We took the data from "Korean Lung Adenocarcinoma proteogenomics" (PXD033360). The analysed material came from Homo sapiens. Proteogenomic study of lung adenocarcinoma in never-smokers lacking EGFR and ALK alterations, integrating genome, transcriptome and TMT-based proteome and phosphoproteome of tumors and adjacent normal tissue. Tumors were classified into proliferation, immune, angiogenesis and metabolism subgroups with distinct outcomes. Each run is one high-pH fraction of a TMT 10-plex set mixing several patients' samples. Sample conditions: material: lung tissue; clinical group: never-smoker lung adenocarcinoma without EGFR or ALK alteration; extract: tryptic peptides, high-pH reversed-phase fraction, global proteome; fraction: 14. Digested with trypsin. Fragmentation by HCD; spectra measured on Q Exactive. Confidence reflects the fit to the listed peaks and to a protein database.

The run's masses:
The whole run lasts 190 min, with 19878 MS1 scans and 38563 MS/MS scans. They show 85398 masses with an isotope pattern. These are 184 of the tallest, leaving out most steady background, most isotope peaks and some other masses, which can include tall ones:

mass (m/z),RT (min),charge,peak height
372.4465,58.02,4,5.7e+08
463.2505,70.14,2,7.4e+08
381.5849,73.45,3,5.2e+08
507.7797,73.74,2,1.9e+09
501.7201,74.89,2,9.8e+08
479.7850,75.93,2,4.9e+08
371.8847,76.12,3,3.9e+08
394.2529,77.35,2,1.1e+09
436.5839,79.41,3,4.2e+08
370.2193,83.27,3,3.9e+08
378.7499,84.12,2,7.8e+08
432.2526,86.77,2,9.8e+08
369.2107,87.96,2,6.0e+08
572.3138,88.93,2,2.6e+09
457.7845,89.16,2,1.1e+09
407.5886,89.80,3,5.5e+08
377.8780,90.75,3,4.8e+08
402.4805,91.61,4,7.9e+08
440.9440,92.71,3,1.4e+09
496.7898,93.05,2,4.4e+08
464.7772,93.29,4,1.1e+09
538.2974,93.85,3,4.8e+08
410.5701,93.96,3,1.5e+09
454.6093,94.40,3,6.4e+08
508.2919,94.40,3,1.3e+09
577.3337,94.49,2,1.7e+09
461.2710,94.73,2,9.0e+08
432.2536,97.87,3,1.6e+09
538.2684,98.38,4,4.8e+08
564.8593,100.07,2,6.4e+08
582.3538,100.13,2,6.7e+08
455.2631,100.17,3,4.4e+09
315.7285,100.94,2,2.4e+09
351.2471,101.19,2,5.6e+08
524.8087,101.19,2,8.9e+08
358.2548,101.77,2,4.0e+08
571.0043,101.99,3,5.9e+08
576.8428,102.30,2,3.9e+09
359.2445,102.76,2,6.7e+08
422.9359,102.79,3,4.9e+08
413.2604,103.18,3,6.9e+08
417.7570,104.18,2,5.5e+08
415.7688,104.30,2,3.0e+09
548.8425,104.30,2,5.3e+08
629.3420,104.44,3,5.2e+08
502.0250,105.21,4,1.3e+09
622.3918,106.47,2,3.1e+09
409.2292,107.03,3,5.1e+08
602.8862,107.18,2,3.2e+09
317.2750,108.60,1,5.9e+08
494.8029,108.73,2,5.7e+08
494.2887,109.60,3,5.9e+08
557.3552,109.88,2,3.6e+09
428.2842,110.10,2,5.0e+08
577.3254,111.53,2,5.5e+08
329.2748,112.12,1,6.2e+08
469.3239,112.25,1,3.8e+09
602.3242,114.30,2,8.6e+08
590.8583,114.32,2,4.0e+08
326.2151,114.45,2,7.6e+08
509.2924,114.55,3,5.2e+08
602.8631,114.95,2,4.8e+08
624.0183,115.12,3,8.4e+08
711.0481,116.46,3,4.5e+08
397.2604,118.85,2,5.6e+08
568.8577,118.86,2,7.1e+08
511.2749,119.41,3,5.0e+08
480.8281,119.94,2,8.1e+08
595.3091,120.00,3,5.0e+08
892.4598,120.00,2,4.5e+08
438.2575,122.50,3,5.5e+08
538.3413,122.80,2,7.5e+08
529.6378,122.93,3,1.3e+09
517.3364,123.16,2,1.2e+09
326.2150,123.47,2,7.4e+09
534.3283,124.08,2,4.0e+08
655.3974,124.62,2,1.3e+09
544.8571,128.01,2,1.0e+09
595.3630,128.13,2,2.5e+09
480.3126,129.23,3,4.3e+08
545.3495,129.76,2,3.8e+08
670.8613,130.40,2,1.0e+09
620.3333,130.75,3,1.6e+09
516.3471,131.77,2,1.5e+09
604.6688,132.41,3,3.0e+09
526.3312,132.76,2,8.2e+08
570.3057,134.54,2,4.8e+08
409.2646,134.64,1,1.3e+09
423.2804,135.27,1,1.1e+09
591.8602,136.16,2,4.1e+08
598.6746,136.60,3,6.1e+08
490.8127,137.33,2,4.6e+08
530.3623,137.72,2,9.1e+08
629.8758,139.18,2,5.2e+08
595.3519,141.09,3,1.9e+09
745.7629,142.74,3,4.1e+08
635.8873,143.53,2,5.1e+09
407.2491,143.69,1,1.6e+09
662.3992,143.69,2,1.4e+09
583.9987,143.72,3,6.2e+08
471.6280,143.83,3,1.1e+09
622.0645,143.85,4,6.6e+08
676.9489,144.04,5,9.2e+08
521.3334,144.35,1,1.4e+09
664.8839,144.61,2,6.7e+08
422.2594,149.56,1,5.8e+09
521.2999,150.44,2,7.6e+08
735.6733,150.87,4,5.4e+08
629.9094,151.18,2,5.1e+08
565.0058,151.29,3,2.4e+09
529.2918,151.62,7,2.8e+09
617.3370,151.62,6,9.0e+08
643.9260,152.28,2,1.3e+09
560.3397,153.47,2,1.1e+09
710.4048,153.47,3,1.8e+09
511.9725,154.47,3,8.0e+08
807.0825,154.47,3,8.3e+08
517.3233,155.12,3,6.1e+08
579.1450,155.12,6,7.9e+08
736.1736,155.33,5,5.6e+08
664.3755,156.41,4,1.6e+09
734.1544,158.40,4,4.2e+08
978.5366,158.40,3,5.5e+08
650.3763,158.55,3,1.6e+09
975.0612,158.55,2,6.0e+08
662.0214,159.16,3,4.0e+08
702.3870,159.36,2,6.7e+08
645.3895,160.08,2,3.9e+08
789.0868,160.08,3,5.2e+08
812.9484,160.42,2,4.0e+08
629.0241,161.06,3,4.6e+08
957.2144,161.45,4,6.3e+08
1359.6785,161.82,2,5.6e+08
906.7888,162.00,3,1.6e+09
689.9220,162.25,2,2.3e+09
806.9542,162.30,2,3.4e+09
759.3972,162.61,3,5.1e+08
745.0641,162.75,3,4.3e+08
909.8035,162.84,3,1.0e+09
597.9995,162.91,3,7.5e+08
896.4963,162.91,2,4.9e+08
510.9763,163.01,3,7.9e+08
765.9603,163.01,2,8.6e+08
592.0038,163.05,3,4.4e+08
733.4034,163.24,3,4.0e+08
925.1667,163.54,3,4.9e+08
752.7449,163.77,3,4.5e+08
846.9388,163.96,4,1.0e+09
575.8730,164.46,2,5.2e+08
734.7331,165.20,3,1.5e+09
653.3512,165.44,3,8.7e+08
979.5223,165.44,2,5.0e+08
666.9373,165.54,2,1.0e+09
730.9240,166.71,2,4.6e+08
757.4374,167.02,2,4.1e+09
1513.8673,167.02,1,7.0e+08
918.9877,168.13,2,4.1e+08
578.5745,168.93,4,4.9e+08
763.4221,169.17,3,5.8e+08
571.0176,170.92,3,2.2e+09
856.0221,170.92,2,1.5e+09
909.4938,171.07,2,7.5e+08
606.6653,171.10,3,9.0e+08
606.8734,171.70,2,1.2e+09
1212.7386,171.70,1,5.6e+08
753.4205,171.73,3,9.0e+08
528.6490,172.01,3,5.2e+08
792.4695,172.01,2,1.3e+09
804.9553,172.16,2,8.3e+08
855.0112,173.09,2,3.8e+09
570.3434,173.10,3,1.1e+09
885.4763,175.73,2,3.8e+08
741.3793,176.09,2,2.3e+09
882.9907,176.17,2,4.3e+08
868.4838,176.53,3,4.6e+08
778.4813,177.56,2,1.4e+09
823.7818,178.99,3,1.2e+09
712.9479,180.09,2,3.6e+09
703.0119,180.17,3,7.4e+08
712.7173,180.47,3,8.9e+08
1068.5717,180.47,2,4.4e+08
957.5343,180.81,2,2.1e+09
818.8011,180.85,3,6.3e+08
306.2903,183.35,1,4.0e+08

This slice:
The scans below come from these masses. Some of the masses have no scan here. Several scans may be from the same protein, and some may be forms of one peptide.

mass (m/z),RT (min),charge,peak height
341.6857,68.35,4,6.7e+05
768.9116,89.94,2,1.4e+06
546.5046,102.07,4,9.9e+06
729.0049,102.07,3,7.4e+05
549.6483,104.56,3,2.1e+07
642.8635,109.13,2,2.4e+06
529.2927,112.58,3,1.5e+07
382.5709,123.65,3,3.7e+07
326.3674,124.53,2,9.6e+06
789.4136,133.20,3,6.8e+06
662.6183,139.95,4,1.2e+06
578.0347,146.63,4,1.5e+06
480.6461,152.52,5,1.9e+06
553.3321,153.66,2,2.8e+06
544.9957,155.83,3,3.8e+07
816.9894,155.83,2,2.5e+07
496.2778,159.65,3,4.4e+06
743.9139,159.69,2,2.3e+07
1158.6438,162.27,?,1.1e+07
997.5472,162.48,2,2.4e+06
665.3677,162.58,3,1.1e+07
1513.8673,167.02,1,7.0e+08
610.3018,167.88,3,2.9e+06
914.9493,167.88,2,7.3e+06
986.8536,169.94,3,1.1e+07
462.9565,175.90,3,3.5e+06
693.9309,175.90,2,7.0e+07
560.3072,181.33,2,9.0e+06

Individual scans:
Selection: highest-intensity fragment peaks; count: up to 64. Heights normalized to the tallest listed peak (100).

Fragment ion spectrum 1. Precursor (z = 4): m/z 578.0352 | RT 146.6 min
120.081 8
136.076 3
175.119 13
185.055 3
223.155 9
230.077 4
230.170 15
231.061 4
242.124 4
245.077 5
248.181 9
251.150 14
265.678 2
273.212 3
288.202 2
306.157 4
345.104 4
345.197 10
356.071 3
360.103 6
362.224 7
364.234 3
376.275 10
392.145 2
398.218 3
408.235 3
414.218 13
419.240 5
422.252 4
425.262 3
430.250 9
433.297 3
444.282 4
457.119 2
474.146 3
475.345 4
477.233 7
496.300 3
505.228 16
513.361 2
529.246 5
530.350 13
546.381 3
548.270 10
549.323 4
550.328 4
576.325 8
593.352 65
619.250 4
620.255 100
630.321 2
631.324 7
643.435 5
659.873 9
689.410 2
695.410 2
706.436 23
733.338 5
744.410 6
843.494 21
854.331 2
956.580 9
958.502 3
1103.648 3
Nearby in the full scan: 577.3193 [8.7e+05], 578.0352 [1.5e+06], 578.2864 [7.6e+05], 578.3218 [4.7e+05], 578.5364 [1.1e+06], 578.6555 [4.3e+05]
Leading candidate: [TMT6plex]-DC[Carbamidomethyl]DINDDEFLHLPAHLR
How sure: 99%
Source protein: Mitochondrial import inner membrane translocase subunit Tim29 (TIMM29, Q9BSF4)
What each peak is:
  120.08 imm F
  175.12 y1
  223.16 int(LH-28)
  230.08 int(ND)
  230.17 tag ion
  231.06 int(DD)
  245.08 int(DE)
  251.15 int(LH)
  288.20 y2
  306.16 int(PAH)
  345.10 int(NDD)
  345.20 b1
  360.10 int(DDE)
  364.23 int(LHL)
  392.15 int(DEF)
  398.22 int(FLH)
  408.24 y3-17
  419.24 int(HLPA)
  422.25 y7^2+
  425.26 y3
  474.15 int(NDDE)
  477.23 a2
  496.30 y4
  505.23 b2
  576.33 y5-17
  593.35 y5
  620.26 b3
  689.41 y6-17
  706.44 y6
  733.34 b4
  843.49 y7
  956.58 y8
  1103.65 y9

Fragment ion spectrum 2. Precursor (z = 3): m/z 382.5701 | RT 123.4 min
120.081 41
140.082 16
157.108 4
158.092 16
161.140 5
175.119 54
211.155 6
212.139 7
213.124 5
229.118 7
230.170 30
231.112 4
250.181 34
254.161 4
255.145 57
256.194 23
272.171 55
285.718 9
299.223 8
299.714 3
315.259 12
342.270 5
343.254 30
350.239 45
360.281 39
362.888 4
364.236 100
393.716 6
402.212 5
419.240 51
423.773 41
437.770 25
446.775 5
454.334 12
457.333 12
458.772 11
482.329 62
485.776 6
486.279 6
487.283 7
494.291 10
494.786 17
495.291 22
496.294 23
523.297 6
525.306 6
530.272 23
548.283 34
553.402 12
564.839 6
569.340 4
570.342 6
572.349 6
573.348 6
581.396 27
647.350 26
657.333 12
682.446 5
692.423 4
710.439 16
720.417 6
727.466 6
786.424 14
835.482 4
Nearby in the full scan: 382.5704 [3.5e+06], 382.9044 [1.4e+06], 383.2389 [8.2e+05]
Leading candidate: [TMT6plex]-LRVEFPR
How sure: 99%
Source protein: Serine/arginine-rich splicing factor 1 (SRSF1, Q07955) (or a close relative)
What each peak is:
  120.08 imm F
  157.11 y1-18
  158.09 y1-17
  175.12 y1
  229.12 int(VE)
  230.17 tag ion
  250.18 b2^2+
  254.16 y2-18
  255.15 y2-17
  272.17 y2
  299.71 b3^2+
  315.26 a1
  343.25 b1
  364.24 b4^2+
  393.72 y6-17^2+
  402.21 y3-17
  419.24 y3
  437.77 b5^2+
  482.33 b2-17
  530.27 y4-18
  548.28 y4
  573.35 prec^2+
  581.40 b3-17
  647.35 y5
  710.44 b4-17
  727.47 b4
  786.42 y6-17

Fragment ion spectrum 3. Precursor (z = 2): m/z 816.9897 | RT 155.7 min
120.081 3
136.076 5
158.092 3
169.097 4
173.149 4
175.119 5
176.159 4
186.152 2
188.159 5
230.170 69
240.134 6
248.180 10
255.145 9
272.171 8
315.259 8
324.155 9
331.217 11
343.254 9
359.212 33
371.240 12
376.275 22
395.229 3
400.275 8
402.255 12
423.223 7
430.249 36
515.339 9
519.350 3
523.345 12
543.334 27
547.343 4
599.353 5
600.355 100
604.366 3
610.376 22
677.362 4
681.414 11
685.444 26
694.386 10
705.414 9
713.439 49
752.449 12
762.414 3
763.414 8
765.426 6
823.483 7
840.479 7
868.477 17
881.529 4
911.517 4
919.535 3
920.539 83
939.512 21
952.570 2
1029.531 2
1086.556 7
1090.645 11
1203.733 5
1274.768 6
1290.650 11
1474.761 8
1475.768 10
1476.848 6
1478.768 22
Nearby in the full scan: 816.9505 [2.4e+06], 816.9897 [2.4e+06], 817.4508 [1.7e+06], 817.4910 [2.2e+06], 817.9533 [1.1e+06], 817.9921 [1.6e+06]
Leading candidate: [TMT6plex]-EALGIPAAASFK[TMT6plex]
How sure: 99%
Source protein: Bifunctional purine biosynthesis protein ATIC (ATIC, P31939)
What each peak is:
  120.08 imm F
  169.10 int(PA)
  230.17 tag ion
  240.13 int(PAA)
  331.22 a1
  359.21 b1
  376.28 y1
  402.26 a2
  430.25 b2
  515.34 a3
  523.35 y2
  543.33 b3
  600.36 b4
  610.38 y3
  681.41 y4
  685.44 a5
  713.44 b5
  752.45 y5
  823.48 y6
  881.53 b7
  920.54 y7
  952.57 b8
  1090.65 y9
  1203.73 y10
  1274.77 y11

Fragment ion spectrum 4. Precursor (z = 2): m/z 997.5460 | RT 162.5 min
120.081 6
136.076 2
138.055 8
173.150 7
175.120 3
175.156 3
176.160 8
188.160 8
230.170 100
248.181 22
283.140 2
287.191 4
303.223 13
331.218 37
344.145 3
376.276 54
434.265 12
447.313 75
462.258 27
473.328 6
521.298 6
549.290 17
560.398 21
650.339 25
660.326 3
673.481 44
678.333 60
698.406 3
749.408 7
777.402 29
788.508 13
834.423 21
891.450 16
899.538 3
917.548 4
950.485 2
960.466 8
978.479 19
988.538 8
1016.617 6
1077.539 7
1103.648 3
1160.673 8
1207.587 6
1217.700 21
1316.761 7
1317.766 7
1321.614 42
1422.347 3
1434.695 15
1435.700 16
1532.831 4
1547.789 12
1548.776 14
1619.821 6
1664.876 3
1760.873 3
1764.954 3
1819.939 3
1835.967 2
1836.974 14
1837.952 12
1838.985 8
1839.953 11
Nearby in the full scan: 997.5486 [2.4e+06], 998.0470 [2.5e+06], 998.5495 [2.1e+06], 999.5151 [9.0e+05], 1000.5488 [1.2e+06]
Leading candidate: [TMT6plex]-TMSEVGGSVEDLIAK[TMT6plex]
How sure: 99%
Source protein: Cathepsin D (CTSD, P07339)
What each peak is:
  230.17 tag ion
  303.22 a1
  331.22 b1
  344.15 int(VED)
  376.28 y1
  434.27 a2
  447.31 y2
  462.26 b2
  521.30 a3
  549.29 b3
  560.40 y3
  650.34 a4
  660.33 b4-18
  673.48 y4
  678.33 b4
  749.41 a5
  777.40 b5
  788.51 y5
  834.42 b6
  891.45 b7
  899.54 y6-18
  917.55 y6
  950.49 a8
  960.47 b8-18
  978.48 b8
  988.54 prec-18^2+
  1016.62 y7
  1077.54 b9
  1103.65 y8
  1160.67 y9
  1217.70 y10
  1316.76 y11
  1317.77 y11 isotope
  1321.61 b11
  1434.70 b12
  1435.70 b12 isotope
  1532.83 y13
  1547.79 b13

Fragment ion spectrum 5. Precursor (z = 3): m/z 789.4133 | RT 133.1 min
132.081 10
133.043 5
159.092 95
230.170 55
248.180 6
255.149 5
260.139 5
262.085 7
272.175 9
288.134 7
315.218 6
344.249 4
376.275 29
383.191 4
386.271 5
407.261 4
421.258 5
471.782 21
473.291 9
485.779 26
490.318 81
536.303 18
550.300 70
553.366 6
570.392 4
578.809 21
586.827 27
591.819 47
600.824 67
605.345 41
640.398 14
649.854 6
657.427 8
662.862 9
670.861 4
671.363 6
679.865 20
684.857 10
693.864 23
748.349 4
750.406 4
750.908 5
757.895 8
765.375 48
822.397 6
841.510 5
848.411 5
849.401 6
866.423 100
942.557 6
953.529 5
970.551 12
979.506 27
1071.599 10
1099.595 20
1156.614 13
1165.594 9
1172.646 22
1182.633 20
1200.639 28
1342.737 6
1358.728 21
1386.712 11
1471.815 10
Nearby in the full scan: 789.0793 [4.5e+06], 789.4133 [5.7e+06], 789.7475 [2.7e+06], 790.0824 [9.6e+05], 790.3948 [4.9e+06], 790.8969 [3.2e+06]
Leading candidate: [TMT6plex]-RLASPSEETWITC[Carbamidomethyl]DNK[TMT6plex] as its M+1 isotope
How sure: 99%
Source protein: Scavenger receptor cysteine-rich type 1 protein M130 (CD163, Q86VB7)
What each peak is:
  133.04 imm C(cam)
  159.09 imm W
  230.17 tag ion
  260.14 int(TW-28)
  262.09 int(TC[Carbamidomethyl])
  288.13 int(TW)
  376.28 y1
  383.19 y4^2+
  386.27 b1
  421.26 b6^2+
  473.29 y2-17
  485.78 b7^2+
  490.32 y2
  550.30 b8^2+
  553.37 b3-17
  570.39 b3
  591.82 b9-18^2+
  600.82 b9^2+
  605.35 y3
  640.40 b4-17
  657.43 b4
  684.86 b10-18^2+
  693.86 b10^2+
  748.35 y4-17
  750.41 b11^2+
  750.91 b11^2+ isotope
  765.38 y4
  841.51 b6
  848.41 y5-18
  849.40 y5-17
  866.42 y5
  942.56 a7
  953.53 b7-17
  970.55 b7
  979.51 y6
  1071.60 a8
  1099.60 b8
  1165.59 y7
  1172.65 a9
  1182.63 b9-18
  1200.64 b9
  1358.73 a10
  1386.71 b10

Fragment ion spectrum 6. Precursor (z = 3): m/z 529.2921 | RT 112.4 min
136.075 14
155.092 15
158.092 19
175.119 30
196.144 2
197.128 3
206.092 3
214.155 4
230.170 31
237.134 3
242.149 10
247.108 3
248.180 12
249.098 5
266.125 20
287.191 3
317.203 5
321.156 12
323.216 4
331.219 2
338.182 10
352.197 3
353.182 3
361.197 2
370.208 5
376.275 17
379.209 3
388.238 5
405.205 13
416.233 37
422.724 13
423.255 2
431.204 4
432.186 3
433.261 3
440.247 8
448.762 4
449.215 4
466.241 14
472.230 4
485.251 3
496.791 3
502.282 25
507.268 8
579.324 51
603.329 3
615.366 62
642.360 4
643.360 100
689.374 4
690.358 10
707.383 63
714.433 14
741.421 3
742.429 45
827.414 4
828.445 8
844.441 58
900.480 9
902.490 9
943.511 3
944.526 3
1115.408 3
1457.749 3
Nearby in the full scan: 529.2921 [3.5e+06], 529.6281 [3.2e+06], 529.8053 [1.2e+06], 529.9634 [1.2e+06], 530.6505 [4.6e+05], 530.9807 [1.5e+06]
Leading candidate: [TMT6plex]-GENLVHQIQYR
How sure: 99%
Source protein: Scavenger receptor cysteine-rich type 1 protein M130 (CD163, Q86VB7)
What each peak is:
  136.08 imm Y
  158.09 y1-17
  175.12 y1
  214.16 int(QI-28)
  230.17 tag ion
  237.13 int(VH)
  242.15 int(QI)
  266.13 int(HQ)
  287.19 b1
  321.16 y2-17
  338.18 y2
  370.21 int(QIQ)
  379.21 int(HQI)
  388.24 a2
  416.23 b2
  422.72 y6^2+
  440.25 b6^2+
  449.22 y3-17
  466.24 y3
  502.28 a3
  507.27 int(HQIQ)
  579.32 y4
  615.37 a4
  643.36 b4
  690.36 y5-17
  707.38 y5
  714.43 a5
  742.43 b5
  827.41 y6-17
  844.44 y6
  943.51 y7

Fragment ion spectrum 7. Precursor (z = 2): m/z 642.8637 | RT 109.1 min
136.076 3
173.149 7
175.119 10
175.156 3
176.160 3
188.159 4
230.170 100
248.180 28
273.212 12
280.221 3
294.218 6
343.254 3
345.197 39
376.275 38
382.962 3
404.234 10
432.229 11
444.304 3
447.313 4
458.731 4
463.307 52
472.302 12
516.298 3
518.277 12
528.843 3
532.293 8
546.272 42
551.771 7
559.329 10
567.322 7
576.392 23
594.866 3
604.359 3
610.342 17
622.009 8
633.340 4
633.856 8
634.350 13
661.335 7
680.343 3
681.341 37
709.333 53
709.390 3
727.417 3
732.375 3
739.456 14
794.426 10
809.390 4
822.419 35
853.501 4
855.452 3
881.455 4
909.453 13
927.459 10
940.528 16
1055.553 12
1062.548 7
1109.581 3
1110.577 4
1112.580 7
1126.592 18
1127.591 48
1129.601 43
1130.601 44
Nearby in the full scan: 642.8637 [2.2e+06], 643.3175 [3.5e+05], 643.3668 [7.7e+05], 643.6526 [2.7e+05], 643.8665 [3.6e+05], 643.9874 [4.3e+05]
Leading candidate: [TMT6plex]-DSNYISK[TMT6plex]
How sure: 99%
Source protein: Platelet-derived growth factor receptor beta (PDGFRB, P09619)
What each peak is:
  136.08 imm Y
  230.17 tag ion
  345.20 b1
  376.28 y1
  404.23 a2
  432.23 b2
  463.31 y2
  518.28 a3
  546.27 b3
  576.39 y3
  633.86 prec-18^2+
  634.35 prec-17^2+
  681.34 a4
  709.33 b4
  739.46 y4
  794.43 a5
  822.42 b5
  853.50 y5
  881.46 a6
  909.45 b6
  940.53 y6

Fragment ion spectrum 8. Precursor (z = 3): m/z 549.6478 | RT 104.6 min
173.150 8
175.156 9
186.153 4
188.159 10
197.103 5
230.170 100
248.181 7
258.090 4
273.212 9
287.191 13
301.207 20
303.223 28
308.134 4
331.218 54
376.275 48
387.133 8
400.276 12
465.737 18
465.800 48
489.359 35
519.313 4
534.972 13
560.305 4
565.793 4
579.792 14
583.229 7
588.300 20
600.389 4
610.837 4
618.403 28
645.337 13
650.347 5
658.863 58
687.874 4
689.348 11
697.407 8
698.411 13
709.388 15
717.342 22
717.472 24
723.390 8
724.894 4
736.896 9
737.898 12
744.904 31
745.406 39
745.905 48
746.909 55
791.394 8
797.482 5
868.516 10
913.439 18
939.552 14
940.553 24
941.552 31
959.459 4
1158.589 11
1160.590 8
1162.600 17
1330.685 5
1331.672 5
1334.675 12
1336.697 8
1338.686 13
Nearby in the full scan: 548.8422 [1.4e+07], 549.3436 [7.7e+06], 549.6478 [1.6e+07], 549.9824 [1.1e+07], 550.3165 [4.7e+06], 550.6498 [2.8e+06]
Leading candidate: [TMT6plex]-TPC[Carbamidomethyl]EGRVELK[TMT6plex]
How sure: 99%
Source protein: Scavenger receptor cysteine-rich type 1 protein M130 (CD163, Q86VB7)
What each peak is:
  230.17 tag ion
  258.09 int(PC[Carbamidomethyl])
  303.22 a1
  331.22 b1
  376.28 y1
  387.13 int(PC[Carbamidomethyl]E)
  400.28 a2
  465.74 b6^2+
  465.80 y6^2+
  489.36 y2
  560.31 a3
  579.79 b8^2+
  588.30 b3
  600.39 y3-18
  618.40 y3
  650.35 y9-17^2+
  658.86 y9^2+
  689.35 a4
  717.34 b4
  717.47 y4
  913.44 b6-17

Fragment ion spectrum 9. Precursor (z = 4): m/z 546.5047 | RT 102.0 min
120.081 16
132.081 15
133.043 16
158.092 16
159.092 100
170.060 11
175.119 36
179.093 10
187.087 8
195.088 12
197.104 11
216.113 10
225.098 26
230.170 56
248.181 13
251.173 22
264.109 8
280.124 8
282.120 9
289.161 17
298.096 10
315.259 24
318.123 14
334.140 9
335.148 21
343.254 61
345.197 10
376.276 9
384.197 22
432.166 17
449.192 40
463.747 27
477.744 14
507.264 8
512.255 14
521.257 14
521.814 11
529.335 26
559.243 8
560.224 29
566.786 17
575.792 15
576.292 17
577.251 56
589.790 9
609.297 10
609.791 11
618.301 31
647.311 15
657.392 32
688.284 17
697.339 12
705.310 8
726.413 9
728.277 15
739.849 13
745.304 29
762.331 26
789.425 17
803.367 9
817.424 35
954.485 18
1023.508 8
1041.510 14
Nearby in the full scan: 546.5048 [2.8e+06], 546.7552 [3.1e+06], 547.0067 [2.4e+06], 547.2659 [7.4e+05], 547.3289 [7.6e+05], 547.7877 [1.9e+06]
Leading candidate: [TMT6plex]-IWQC[Carbamidomethyl]HSHGWGQQNC[Carbamidomethyl]R
How sure: 99%
Source protein: Scavenger receptor cysteine-rich type 1 protein M130 (CD163, Q86VB7)
What each peak is:
  133.04 imm C(cam)
  158.09 y1-17
  159.09 imm W
  175.12 y1
  195.09 int(HG)
  225.10 y3^2+
  230.17 tag ion
  264.11 int(SHG-18)
  282.12 int(SHG)
  298.10 int(C[Carbamidomethyl]H)
  315.26 a1
  318.12 y2-17
  335.15 y2
  343.25 b1
  432.17 y3-17
  449.19 y3
  477.74 b5^2+
  512.26 b6-18^2+
  521.26 b6^2+
  529.34 b2
  559.24 y4-18
  560.22 y4-17
  577.25 y4
  589.79 b7^2+
  609.30 b8-18^2+
  609.79 b8-17^2+
  618.30 b8^2+
  657.39 b3
  688.28 y5-17
  705.31 y5
  739.85 b10^2+
  745.30 y6-17
  762.33 y6
  789.43 a4
  817.42 b4
  954.49 b5
  1023.51 b6-18
  1041.51 b6

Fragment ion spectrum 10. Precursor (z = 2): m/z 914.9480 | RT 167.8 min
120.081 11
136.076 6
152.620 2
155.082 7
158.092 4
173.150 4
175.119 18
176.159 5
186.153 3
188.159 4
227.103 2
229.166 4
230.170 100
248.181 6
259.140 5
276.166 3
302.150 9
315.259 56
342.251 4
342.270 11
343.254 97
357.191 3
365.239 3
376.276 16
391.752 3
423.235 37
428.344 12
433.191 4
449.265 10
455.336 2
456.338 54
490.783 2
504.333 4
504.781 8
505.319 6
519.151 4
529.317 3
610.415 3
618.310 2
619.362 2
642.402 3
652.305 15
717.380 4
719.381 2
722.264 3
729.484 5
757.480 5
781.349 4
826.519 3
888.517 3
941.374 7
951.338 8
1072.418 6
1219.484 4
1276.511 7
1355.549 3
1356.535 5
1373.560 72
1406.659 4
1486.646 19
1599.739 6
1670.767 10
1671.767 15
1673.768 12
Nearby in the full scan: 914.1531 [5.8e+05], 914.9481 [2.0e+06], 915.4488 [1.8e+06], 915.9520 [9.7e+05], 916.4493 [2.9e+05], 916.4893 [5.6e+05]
Leading candidate: [TMT6plex]-IIPGFMC[Carbamidomethyl]Q[Deamidated]GGDFTR
How sure: 99%
Source protein: Peptidyl-prolyl cis-trans isomerase A (PPIA, P62937) (or a close relative)
What each peak is:
  120.08 imm F
  155.08 int(PG)
  158.09 y1-17
  175.12 y1
  230.17 tag ion
  259.14 y2-17
  276.17 y2
  302.15 int(PGF)
  315.26 a1
  343.25 b1
  423.24 y3
  428.34 a2
  433.19 int(PGFM)
  456.34 b2
  610.42 b4
  652.31 y6
  722.26 int(PGFMC[Carbamidomethyl]Q[Deamidated])
  729.48 a5
  757.48 b5
  781.35 y7
  888.52 b6
  941.37 y8
  1072.42 y9
  1219.48 y10
  1276.51 y11
  1355.55 y12-18
  1356.54 y12-17
  1373.56 y12
  1406.66 b11
  1486.65 y13

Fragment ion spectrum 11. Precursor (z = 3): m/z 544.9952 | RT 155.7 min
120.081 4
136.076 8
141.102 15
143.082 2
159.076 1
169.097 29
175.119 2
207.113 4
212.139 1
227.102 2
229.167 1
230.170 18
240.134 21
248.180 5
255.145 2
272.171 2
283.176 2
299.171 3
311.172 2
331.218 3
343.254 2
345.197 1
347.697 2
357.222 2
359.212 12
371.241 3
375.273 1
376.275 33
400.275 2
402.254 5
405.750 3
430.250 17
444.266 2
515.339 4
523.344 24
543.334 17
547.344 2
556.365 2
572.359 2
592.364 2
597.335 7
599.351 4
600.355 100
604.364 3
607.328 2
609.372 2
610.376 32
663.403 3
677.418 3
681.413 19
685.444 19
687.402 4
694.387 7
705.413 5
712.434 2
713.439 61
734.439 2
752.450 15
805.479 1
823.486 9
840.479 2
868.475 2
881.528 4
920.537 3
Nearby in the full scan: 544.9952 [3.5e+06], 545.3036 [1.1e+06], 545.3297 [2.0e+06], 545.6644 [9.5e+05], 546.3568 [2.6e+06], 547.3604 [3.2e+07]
Same neutral mass as scan 3, at another charge and at about the same time. Recurring here: scan 3's b7, y1, y2, y3, y4, y5, y6 and y7.
Leading candidate: [TMT6plex]-EALGIPAAASFK[TMT6plex]
How sure: 99%
Source protein: Bifunctional purine biosynthesis protein ATIC (ATIC, P31939)
What each peak is:
  120.08 imm F
  141.10 int(PA-28)
  143.08 int(AA)
  159.08 int(AS)
  169.10 int(PA)
  230.17 tag ion
  240.13 int(PAA)
  311.17 int(PAAA)
  331.22 a1
  359.21 b1
  376.28 y1
  402.25 a2
  430.25 b2
  515.34 a3
  523.34 y2
  543.33 b3
  572.36 a4
  592.36 y3-18
  600.36 b4
  610.38 y3
  663.40 y4-18
  681.41 y4
  685.44 a5
  713.44 b5
  734.44 y5-18
  752.45 y5
  805.48 y6-18
  823.49 y6
  881.53 b7
  920.54 y7

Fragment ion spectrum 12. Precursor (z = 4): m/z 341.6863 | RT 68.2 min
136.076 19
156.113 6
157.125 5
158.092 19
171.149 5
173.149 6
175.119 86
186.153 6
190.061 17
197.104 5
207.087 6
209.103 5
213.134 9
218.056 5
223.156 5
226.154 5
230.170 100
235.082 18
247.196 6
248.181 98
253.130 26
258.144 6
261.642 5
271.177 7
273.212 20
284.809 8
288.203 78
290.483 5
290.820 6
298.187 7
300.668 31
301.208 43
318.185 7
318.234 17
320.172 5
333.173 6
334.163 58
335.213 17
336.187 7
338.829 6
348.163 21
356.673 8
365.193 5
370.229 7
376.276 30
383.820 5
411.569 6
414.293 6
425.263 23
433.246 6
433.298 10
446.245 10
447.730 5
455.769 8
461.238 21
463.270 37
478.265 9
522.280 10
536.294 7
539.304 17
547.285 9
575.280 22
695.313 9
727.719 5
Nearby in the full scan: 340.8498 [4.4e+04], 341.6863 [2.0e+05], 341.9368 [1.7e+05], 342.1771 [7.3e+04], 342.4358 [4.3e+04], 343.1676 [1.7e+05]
Leading candidate: [TMT6plex]-AC[Carbamidomethyl]NHLNHLR
How sure: 99%
Source protein: Zinc finger protein 331 (ZNF331, Q9NQX6)
What each peak is:
  158.09 y1-17
  175.12 y1
  213.13 y3^2+
  230.17 tag ion
  261.64 y4-17^2+
  271.18 y2-17
  273.21 a1
  288.20 y2
  301.21 b1
  318.19 y5-17^2+
  348.16 b4-17^2+
  356.67 b4^2+
  365.19 int(NHL)
  425.26 y3
  433.25 a2
  461.24 b2
  522.28 y4-17
  539.30 y4
  547.29 a3
  575.28 b3
  695.31 b4-17

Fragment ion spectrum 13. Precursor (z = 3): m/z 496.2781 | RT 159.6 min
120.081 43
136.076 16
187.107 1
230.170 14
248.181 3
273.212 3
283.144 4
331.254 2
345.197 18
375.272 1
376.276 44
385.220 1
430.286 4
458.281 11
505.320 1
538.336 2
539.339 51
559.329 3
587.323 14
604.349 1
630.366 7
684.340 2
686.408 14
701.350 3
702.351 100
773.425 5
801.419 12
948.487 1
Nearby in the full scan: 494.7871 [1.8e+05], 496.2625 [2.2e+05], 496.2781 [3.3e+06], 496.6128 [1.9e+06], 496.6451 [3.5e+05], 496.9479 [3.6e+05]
Leading candidate: [TMT6plex]-DIEDVFYK[TMT6plex]
How sure: 99%
Source protein: Serine/arginine-rich splicing factor 1 (SRSF1, Q07955)
What each peak is:
  120.08 imm F
  136.08 imm Y
  230.17 tag ion
  345.20 b1
  376.28 y1
  430.29 a2
  458.28 b2
  539.34 y2
  559.33 a3
  587.32 b3
  684.34 b4-18
  686.41 y3
  702.35 b4
  773.43 a5
  801.42 b5
  948.49 b6

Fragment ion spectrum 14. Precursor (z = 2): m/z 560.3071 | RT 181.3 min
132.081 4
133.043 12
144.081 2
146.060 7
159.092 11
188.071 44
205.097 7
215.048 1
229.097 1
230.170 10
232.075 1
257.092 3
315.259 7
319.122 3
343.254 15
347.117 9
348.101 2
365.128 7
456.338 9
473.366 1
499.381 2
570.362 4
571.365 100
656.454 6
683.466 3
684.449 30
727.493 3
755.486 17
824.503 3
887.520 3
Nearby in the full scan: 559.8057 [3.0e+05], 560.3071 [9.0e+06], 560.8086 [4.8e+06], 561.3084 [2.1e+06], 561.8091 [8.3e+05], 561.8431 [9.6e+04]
Leading candidate: [TMT6plex]-LLDIAC[Carbamidomethyl]W
How sure: 99%
Source protein: Cathepsin D (CTSD, P07339)
What each peak is:
  133.04 imm C(cam)
  159.09 imm W
  205.10 y1
  230.17 tag ion
  232.08 int(AC[Carbamidomethyl])
  315.26 a1
  343.25 b1
  347.12 y2-18
  365.13 y2
  456.34 b2
  571.37 b3
  656.45 a4
  684.45 b4
  727.49 a5
  755.49 b5

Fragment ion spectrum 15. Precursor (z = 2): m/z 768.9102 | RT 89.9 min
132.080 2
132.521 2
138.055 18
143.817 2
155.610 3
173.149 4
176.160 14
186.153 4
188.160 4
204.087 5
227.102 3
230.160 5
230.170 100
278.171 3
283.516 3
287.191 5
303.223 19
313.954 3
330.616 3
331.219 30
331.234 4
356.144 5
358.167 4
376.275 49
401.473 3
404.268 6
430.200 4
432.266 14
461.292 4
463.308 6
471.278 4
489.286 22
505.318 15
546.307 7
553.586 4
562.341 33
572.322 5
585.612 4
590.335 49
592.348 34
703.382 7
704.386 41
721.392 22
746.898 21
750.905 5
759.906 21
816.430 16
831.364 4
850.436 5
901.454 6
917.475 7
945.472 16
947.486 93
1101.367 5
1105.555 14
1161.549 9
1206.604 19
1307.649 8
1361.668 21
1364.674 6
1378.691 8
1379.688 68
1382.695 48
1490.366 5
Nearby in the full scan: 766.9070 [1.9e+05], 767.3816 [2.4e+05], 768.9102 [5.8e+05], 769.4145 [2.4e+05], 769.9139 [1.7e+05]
Leading candidate: [TMT6plex]-TTGTPEESEK[TMT6plex]
How sure: 99%
Source protein: Mucin-like protein 3 (MUCL3, Q3MIW9)
What each peak is:
  227.10 int(PE)
  230.17 tag ion
  303.22 a1
  331.22 b1
  356.14 int(PEE)
  376.28 y1
  404.27 a2
  432.27 b2
  461.29 a3
  471.28 b3-18
  489.29 b3
  505.32 y2
  562.34 a4
  572.32 b4-18
  590.34 b4
  592.35 y3
  703.38 y4-18
  721.39 y4
  759.91 prec-18^2+
  816.43 b6
  850.44 y5
  917.48 a7
  945.47 b7
  947.49 y6
  1105.56 y8
  1161.55 b9
  1206.60 y9

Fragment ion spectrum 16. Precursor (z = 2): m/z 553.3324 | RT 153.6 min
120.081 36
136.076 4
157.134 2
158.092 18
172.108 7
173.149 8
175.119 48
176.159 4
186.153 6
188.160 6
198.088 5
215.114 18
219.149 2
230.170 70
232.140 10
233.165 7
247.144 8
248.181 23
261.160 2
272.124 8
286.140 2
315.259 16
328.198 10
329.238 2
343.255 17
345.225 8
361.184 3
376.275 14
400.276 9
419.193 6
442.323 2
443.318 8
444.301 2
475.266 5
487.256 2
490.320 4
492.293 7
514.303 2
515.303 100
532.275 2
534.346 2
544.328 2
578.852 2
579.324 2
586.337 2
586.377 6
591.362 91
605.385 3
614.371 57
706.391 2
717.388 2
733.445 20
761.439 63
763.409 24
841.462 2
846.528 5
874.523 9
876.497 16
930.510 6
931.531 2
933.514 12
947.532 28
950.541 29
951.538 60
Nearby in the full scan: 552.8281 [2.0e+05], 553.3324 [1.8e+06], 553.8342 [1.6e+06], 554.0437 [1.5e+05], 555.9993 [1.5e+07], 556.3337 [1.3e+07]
Leading candidate: [TMT6plex]-LGDVFIGR
How sure: 99%
Source protein: Cathepsin D (CTSD, P07339)
What each peak is:
  120.08 imm F
  158.09 y1-17
  175.12 y1
  215.11 y2-17
  219.15 int(VF-28)
  230.17 tag ion
  232.14 y2
  233.17 int(FI-28)
  247.14 int(VF)
  261.16 int(FI)
  272.12 int(GDV)
  315.26 a1
  328.20 y3-17
  343.26 b1
  345.23 y3
  400.28 b2
  419.19 int(GDVF)
  475.27 y4-17
  492.29 y4
  515.30 b3
  544.33 prec-18^2+
  586.38 a4
  591.36 y5
  614.37 b4
  706.39 y6
  733.45 a5
  761.44 b5
  763.41 y7
  846.53 a6
  874.52 b6

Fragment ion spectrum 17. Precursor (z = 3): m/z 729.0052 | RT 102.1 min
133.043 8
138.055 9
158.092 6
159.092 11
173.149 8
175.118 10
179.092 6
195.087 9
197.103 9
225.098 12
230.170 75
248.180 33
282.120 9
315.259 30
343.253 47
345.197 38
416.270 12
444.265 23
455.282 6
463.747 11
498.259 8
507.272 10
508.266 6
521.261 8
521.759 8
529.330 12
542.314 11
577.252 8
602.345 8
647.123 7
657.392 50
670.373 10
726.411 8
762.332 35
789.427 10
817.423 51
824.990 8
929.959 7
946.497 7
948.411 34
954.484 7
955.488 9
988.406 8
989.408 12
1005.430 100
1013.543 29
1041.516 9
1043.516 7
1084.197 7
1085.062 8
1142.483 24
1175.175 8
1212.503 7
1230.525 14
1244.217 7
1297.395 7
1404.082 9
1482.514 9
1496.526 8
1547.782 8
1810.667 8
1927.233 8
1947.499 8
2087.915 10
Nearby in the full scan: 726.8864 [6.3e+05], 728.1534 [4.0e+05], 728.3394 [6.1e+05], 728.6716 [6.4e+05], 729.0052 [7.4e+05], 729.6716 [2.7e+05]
Leading candidate: [TMT6plex]-IWQC[Carbamidomethyl]HSHGWGQQNC[Carbamidomethyl]R as its M+2 isotope
How sure: 99%
Source protein: Scavenger receptor cysteine-rich type 1 protein M130 (CD163, Q86VB7)
What each peak is:
  133.04 imm C(cam)
  158.09 y1-17
  159.09 imm W
  175.12 y1
  195.09 int(HG)
  225.10 y3^2+
  230.17 tag ion
  282.12 int(SHG)
  315.26 a1
  343.25 b1
  521.26 b6^2+
  521.76 b6^2+ isotope
  529.33 b2
  577.25 y4
  657.39 b3
  762.33 y6
  789.43 a4
  817.42 b4
  948.41 y7
  954.48 b5
  955.49 b5 isotope
  988.41 y8-17
  989.41 y8-17 isotope
  1005.43 y8
  1041.52 b6
  1142.48 y9
  1212.50 y10-17

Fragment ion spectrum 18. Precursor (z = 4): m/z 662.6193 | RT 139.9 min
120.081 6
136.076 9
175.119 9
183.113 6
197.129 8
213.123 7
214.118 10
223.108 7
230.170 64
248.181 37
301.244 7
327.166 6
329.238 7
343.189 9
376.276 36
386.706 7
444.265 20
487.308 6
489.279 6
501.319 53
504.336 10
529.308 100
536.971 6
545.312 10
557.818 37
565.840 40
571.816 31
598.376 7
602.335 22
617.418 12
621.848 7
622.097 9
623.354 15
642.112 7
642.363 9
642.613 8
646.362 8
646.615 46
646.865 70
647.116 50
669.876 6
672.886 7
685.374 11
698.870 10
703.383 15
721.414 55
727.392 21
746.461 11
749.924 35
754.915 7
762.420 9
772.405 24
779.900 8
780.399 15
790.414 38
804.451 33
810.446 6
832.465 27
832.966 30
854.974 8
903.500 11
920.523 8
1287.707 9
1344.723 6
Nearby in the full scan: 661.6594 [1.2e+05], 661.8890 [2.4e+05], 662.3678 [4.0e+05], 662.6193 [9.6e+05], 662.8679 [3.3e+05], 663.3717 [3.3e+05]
Leading candidate: [TMT6plex]-VDTGTSLM[Oxidation]VGPVDEVRELQK[TMT6plex]
How sure: 90%
Source protein: Cathepsin D (CTSD, P07339)
What each peak is:
  230.17 tag ion
  301.24 a1
  329.24 b1
  376.28 y1
  444.27 b2
  487.31 y2-17
  501.32 y6^2+
  504.34 y2
  545.31 b3
  565.84 y7^2+
  602.34 b4
  617.42 y3
  623.35 y8^2+
  646.62 prec-64^4+
  646.87 prec-64^4+ isotope
  647.12 prec-64^4+ 2nd isotope
  672.89 y9^2+
  685.37 b5-18
  703.38 b5
  721.41 y10^2+
  746.46 y4
  749.92 y11^2+
  762.42 a6
  772.41 b6-18
  790.41 b6
  903.50 b7

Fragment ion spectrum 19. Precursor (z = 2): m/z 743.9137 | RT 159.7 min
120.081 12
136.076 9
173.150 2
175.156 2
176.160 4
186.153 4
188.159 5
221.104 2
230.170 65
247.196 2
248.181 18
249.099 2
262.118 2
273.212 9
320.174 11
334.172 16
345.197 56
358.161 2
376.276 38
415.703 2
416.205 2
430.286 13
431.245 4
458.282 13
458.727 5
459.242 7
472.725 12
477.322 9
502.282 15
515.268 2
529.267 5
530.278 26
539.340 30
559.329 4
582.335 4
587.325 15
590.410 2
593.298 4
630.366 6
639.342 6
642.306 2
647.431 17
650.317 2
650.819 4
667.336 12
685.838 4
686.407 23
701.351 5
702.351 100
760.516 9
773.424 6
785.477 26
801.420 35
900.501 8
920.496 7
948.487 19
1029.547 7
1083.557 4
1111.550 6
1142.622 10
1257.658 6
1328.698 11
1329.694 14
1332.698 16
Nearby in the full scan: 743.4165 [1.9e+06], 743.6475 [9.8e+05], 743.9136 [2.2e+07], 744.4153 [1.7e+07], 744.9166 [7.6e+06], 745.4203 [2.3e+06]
Same neutral mass as scan 13, in a different charge state and at about the same time. The peaks in common include that scan's b2, b3, b4, b5, b6, y1, y2 and y3.
Leading candidate: [TMT6plex]-DIEDVFYK[TMT6plex]
How sure: 99%
Source protein: Serine/arginine-rich splicing factor 1 (SRSF1, Q07955)
What each peak is:
  120.08 imm F
  136.08 imm Y
  230.17 tag ion
  345.20 b1
  358.16 int(IED)
  376.28 y1
  430.29 a2
  458.28 b2
  539.34 y2
  559.33 a3
  587.33 b3
  686.41 y3
  702.35 b4
  773.42 a5
  785.48 y4
  801.42 b5
  900.50 y5
  920.50 a6
  948.49 b6
  1029.55 y6
  1083.56 a7
  1111.55 b7
  1142.62 y7

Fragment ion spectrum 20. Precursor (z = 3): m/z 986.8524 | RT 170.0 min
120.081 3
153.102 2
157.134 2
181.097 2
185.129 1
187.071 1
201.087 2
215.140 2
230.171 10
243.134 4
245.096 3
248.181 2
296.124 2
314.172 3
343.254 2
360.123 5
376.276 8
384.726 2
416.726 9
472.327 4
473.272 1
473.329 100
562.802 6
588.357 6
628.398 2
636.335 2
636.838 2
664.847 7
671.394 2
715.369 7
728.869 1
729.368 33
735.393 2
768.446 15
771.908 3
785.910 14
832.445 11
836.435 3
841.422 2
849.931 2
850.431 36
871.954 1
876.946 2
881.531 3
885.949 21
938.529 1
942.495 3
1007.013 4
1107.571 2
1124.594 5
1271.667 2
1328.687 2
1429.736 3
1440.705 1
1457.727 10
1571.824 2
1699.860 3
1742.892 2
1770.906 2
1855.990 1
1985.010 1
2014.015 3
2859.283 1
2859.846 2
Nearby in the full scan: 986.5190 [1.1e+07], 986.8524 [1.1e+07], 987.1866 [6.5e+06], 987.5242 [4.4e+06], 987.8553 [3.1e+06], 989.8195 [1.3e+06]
Leading candidate: [TMT6plex]-IREYFGEFGEIEAIELPM[Oxidation]DPK[TMT6plex] as its M+1 isotope
How sure: 99%
Source protein: Isoform 3 of Heterogeneous nuclear ribonucleoprotein A/B (HNRNPAB, Q99729-3) (or a close relative)
What each peak is:
  120.08 imm F
  157.13 int(AI-28)
  185.13 int(AI)
  187.07 int(GE)
  201.09 int(EA)
  215.14 int(EI-28)
  230.17 tag ion
  243.13 int(EI)
  245.10 int(PM[Oxidation])
  314.17 int(IEA)
  343.25 b1
  360.12 int(PM[Oxidation]D)
  376.28 y1
  384.73 y5-64^2+
  416.73 y5^2+
  473.27 y6^2+
  473.33 y2
  562.80 b7^2+
  588.36 y3
  628.40 b3
  636.34 b8^2+
  636.84 b8^2+ isotope
  664.85 b9^2+
  671.39 y4-64
  729.37 b10^2+
  735.39 y4
  768.45 y5-64
  785.91 b11^2+
  832.45 y5
  841.42 b12-18^2+
  850.43 b12^2+
  876.95 b13-18^2+
  881.53 y6-64
  885.95 b13^2+
  938.53 b5
  942.50 b14^2+
  1007.01 b15^2+
  1107.57 b7-17
  1124.59 b7
  1271.67 b8
  1328.69 b9
  1429.74 a10
  1440.71 b10-17
  1457.73 b10
  1699.86 b12
  1742.89 a13
  1770.91 b13

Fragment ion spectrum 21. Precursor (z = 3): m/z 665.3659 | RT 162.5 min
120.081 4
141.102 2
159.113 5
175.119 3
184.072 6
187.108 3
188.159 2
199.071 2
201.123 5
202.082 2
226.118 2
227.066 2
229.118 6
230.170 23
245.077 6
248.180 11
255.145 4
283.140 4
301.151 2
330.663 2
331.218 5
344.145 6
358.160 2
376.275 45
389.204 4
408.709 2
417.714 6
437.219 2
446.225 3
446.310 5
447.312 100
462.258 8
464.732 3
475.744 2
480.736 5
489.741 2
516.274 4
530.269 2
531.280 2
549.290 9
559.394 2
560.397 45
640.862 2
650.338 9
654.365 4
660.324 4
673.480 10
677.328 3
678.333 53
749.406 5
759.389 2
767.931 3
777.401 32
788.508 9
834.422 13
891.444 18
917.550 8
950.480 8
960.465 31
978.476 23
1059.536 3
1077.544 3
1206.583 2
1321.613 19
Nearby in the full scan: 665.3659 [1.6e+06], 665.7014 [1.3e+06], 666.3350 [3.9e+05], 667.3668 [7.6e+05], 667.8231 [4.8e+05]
Same neutral mass as scan 4, at another charge and at about the same time. Shared peaks include scan 4's b9, b11, y1, y2, y3, y4, y5 and y6.
Leading candidate: [TMT6plex]-TMSEVGGSVEDLIAK[TMT6plex]
How sure: 99%
Source protein: Cathepsin D (CTSD, P07339)
What each peak is:
  159.11 int(SV-28)
  184.07 int(GGS-18)
  187.11 int(SV)
  201.12 int(EV-28)
  202.08 int(GGS)
  227.07 int(ED-18)
  229.12 int(EV)
  230.17 tag ion
  245.08 int(ED)
  301.15 int(VGGS)
  331.22 b1
  344.15 int(VED)
  358.16 int(EDL)
  376.28 y1
  447.31 y2
  462.26 b2
  531.28 b3-18
  549.29 b3
  560.40 y3
  650.34 a4
  660.32 b4-18
  673.48 y4
  678.33 b4
  749.41 a5
  759.39 b5-18
  777.40 b5
  788.51 y5
  834.42 b6
  891.44 b7
  917.55 y6
  950.48 a8
  960.47 b8-18
  978.48 b8
  1059.54 b9-18
  1077.54 b9
  1206.58 b10
  1321.61 b11

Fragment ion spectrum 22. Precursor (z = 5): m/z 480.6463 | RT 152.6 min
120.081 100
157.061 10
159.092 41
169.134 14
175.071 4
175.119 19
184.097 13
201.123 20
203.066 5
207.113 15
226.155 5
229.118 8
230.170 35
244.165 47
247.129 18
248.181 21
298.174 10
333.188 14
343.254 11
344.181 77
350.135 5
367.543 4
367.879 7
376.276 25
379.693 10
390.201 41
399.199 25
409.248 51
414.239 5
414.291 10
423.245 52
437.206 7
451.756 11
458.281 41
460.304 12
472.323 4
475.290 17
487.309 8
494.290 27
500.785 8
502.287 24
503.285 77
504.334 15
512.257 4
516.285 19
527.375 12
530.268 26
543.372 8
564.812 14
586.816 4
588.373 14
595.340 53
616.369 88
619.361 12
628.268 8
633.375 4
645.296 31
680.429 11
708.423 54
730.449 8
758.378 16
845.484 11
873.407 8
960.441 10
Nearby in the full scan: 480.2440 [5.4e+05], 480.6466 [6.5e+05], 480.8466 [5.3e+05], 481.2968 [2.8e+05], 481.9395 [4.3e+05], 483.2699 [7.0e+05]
Leading candidate: [TMT6plex]-LDHLHWPVFSDLDNM[Oxidation]ASR as its M+1 isotope
How sure: 85%
Not ruled out: something unlisted - 15%
Source protein: Eukaryotic elongation factor 2 kinase (EEF2K, O00418)
What each peak is:
  120.08 imm F
  159.09 imm W
  175.12 y1
  230.17 tag ion
  298.17 b3^2+
  333.19 y3
  343.25 b1
  350.14 int(FSD)
  414.24 b5-18^2+
  423.25 b5^2+
  458.28 b2
  516.29 b6^2+
  530.27 y5-64
  564.81 b7^2+
  595.34 b3
  645.30 y6-64
  680.43 a4
  708.42 b4
  758.38 y7-64
  845.48 b5
  873.41 y8-64
  960.44 y9-64

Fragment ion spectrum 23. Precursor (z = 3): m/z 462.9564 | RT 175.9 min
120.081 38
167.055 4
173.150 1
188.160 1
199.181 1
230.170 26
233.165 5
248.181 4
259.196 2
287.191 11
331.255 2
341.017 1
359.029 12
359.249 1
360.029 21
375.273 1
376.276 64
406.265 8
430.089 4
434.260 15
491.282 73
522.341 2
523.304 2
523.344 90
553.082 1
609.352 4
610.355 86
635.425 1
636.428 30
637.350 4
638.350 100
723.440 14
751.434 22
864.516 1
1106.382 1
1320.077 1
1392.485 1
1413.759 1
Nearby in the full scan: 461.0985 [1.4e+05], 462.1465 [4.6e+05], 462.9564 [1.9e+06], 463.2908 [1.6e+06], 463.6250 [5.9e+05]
Leading candidate: [TMT6plex]-GFGFILFK[TMT6plex]
How sure: 99%
Source protein: Isoform 3 of Heterogeneous nuclear ribonucleoprotein A/B (HNRNPAB, Q99729-3) (or a close relative)
What each peak is:
  120.08 imm F
  230.17 tag ion
  259.20 a1
  287.19 b1
  359.25 y1-17
  376.28 y1
  406.27 a2
  434.26 b2
  491.28 b3
  523.34 y2
  610.36 a4
  636.43 y3
  638.35 b4
  723.44 a5
  751.43 b5
  864.52 b6

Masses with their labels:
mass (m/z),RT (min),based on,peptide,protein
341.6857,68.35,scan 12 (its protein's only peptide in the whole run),[TMT6plex]-AC[Carbamidomethyl]NHLNHLR,ZNF331 (rests on one peptide)
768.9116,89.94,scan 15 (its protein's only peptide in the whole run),[TMT6plex]-TTGTPEESEK[TMT6plex],MUCL3 (rests on one peptide)
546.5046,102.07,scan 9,[TMT6plex]-IWQC[Carbamidomethyl]HSHGWGQQNC[Carbamidomethyl]R,CD163
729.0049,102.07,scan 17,[TMT6plex]-IWQC[Carbamidomethyl]HSHGWGQQNC[Carbamidomethyl]R as its M+2 isotope,CD163
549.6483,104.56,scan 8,[TMT6plex]-TPC[Carbamidomethyl]EGRVELK[TMT6plex],CD163
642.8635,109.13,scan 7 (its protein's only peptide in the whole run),[TMT6plex]-DSNYISK[TMT6plex],PDGFRB (rests on one peptide)
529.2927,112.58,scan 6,[TMT6plex]-GENLVHQIQYR,CD163
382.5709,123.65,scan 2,[TMT6plex]-LRVEFPR,SRSF1 (or a close relative)
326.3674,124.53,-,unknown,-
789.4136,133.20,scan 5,[TMT6plex]-RLASPSEETWITC[Carbamidomethyl]DNK[TMT6plex] as its M+1 isotope,CD163
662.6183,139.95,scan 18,[TMT6plex]-VDTGTSLM[Oxidation]VGPVDEVRELQK[TMT6plex],CTSD
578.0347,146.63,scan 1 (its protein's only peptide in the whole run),[TMT6plex]-DC[Carbamidomethyl]DINDDEFLHLPAHLR,TIMM29 (rests on one peptide)
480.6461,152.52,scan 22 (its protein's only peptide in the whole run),[TMT6plex]-LDHLHWPVFSDLDNM[Oxidation]ASR as its M+1 isotope,EEF2K (rests on one peptide)
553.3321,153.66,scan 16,[TMT6plex]-LGDVFIGR,CTSD
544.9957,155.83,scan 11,[TMT6plex]-EALGIPAAASFK[TMT6plex],ATIC
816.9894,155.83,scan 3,[TMT6plex]-EALGIPAAASFK[TMT6plex],ATIC
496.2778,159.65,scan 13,[TMT6plex]-DIEDVFYK[TMT6plex],SRSF1
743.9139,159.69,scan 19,[TMT6plex]-DIEDVFYK[TMT6plex],SRSF1
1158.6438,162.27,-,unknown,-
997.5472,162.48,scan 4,[TMT6plex]-TMSEVGGSVEDLIAK[TMT6plex],CTSD
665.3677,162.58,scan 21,[TMT6plex]-TMSEVGGSVEDLIAK[TMT6plex],CTSD
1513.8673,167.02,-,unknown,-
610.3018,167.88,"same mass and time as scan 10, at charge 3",[TMT6plex]-IIPGFMC[Carbamidomethyl]Q[Deamidated]GGDFTR,PPIA (or a close relative)
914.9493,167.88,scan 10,[TMT6plex]-IIPGFMC[Carbamidomethyl]Q[Deamidated]GGDFTR,PPIA (or a close relative)
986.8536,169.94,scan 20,[TMT6plex]-IREYFGEFGEIEAIELPM[Oxidation]DPK[TMT6plex] as its M+1 isotope,HNRNPAB (or a close relative)
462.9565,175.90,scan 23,[TMT6plex]-GFGFILFK[TMT6plex],HNRNPAB (or a close relative)
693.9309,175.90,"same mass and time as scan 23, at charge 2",[TMT6plex]-GFGFILFK[TMT6plex],HNRNPAB (or a close relative)
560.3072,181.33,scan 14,[TMT6plex]-LLDIAC[Carbamidomethyl]W,CTSD

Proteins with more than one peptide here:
- Scans 2, 13 and 19: 2 peptides of Serine/arginine-rich splicing factor 1 (SRSF1, Q07955). These scans cover residues 31-38 and 84-90 of its 248 residues. 1 of the peptides could also come from a close relative.
- Scans 4, 14, 16, 18 and 21: 4 peptides of Cathepsin D (CTSD, P07339). These scans cover residues 35-49, 112-118, 294-313 and 385-392 of its 412 residues.
- Scans 5, 6, 8, 9 and 17: 4 peptides of Scavenger receptor cysteine-rich type 1 protein M130 (CD163, Q86VB7). These scans cover residues 590-599, 795-809, 913-928 and 1087-1097 of its 1156 residues.
- Scans 20 and 23: 2 peptides of Isoform 3 of Heterogeneous nuclear ribonucleoprotein A/B (HNRNPAB, Q99729-3). These scans cover residues 112-119 and 170-190 of its 285 residues. Each could also come from a close relative.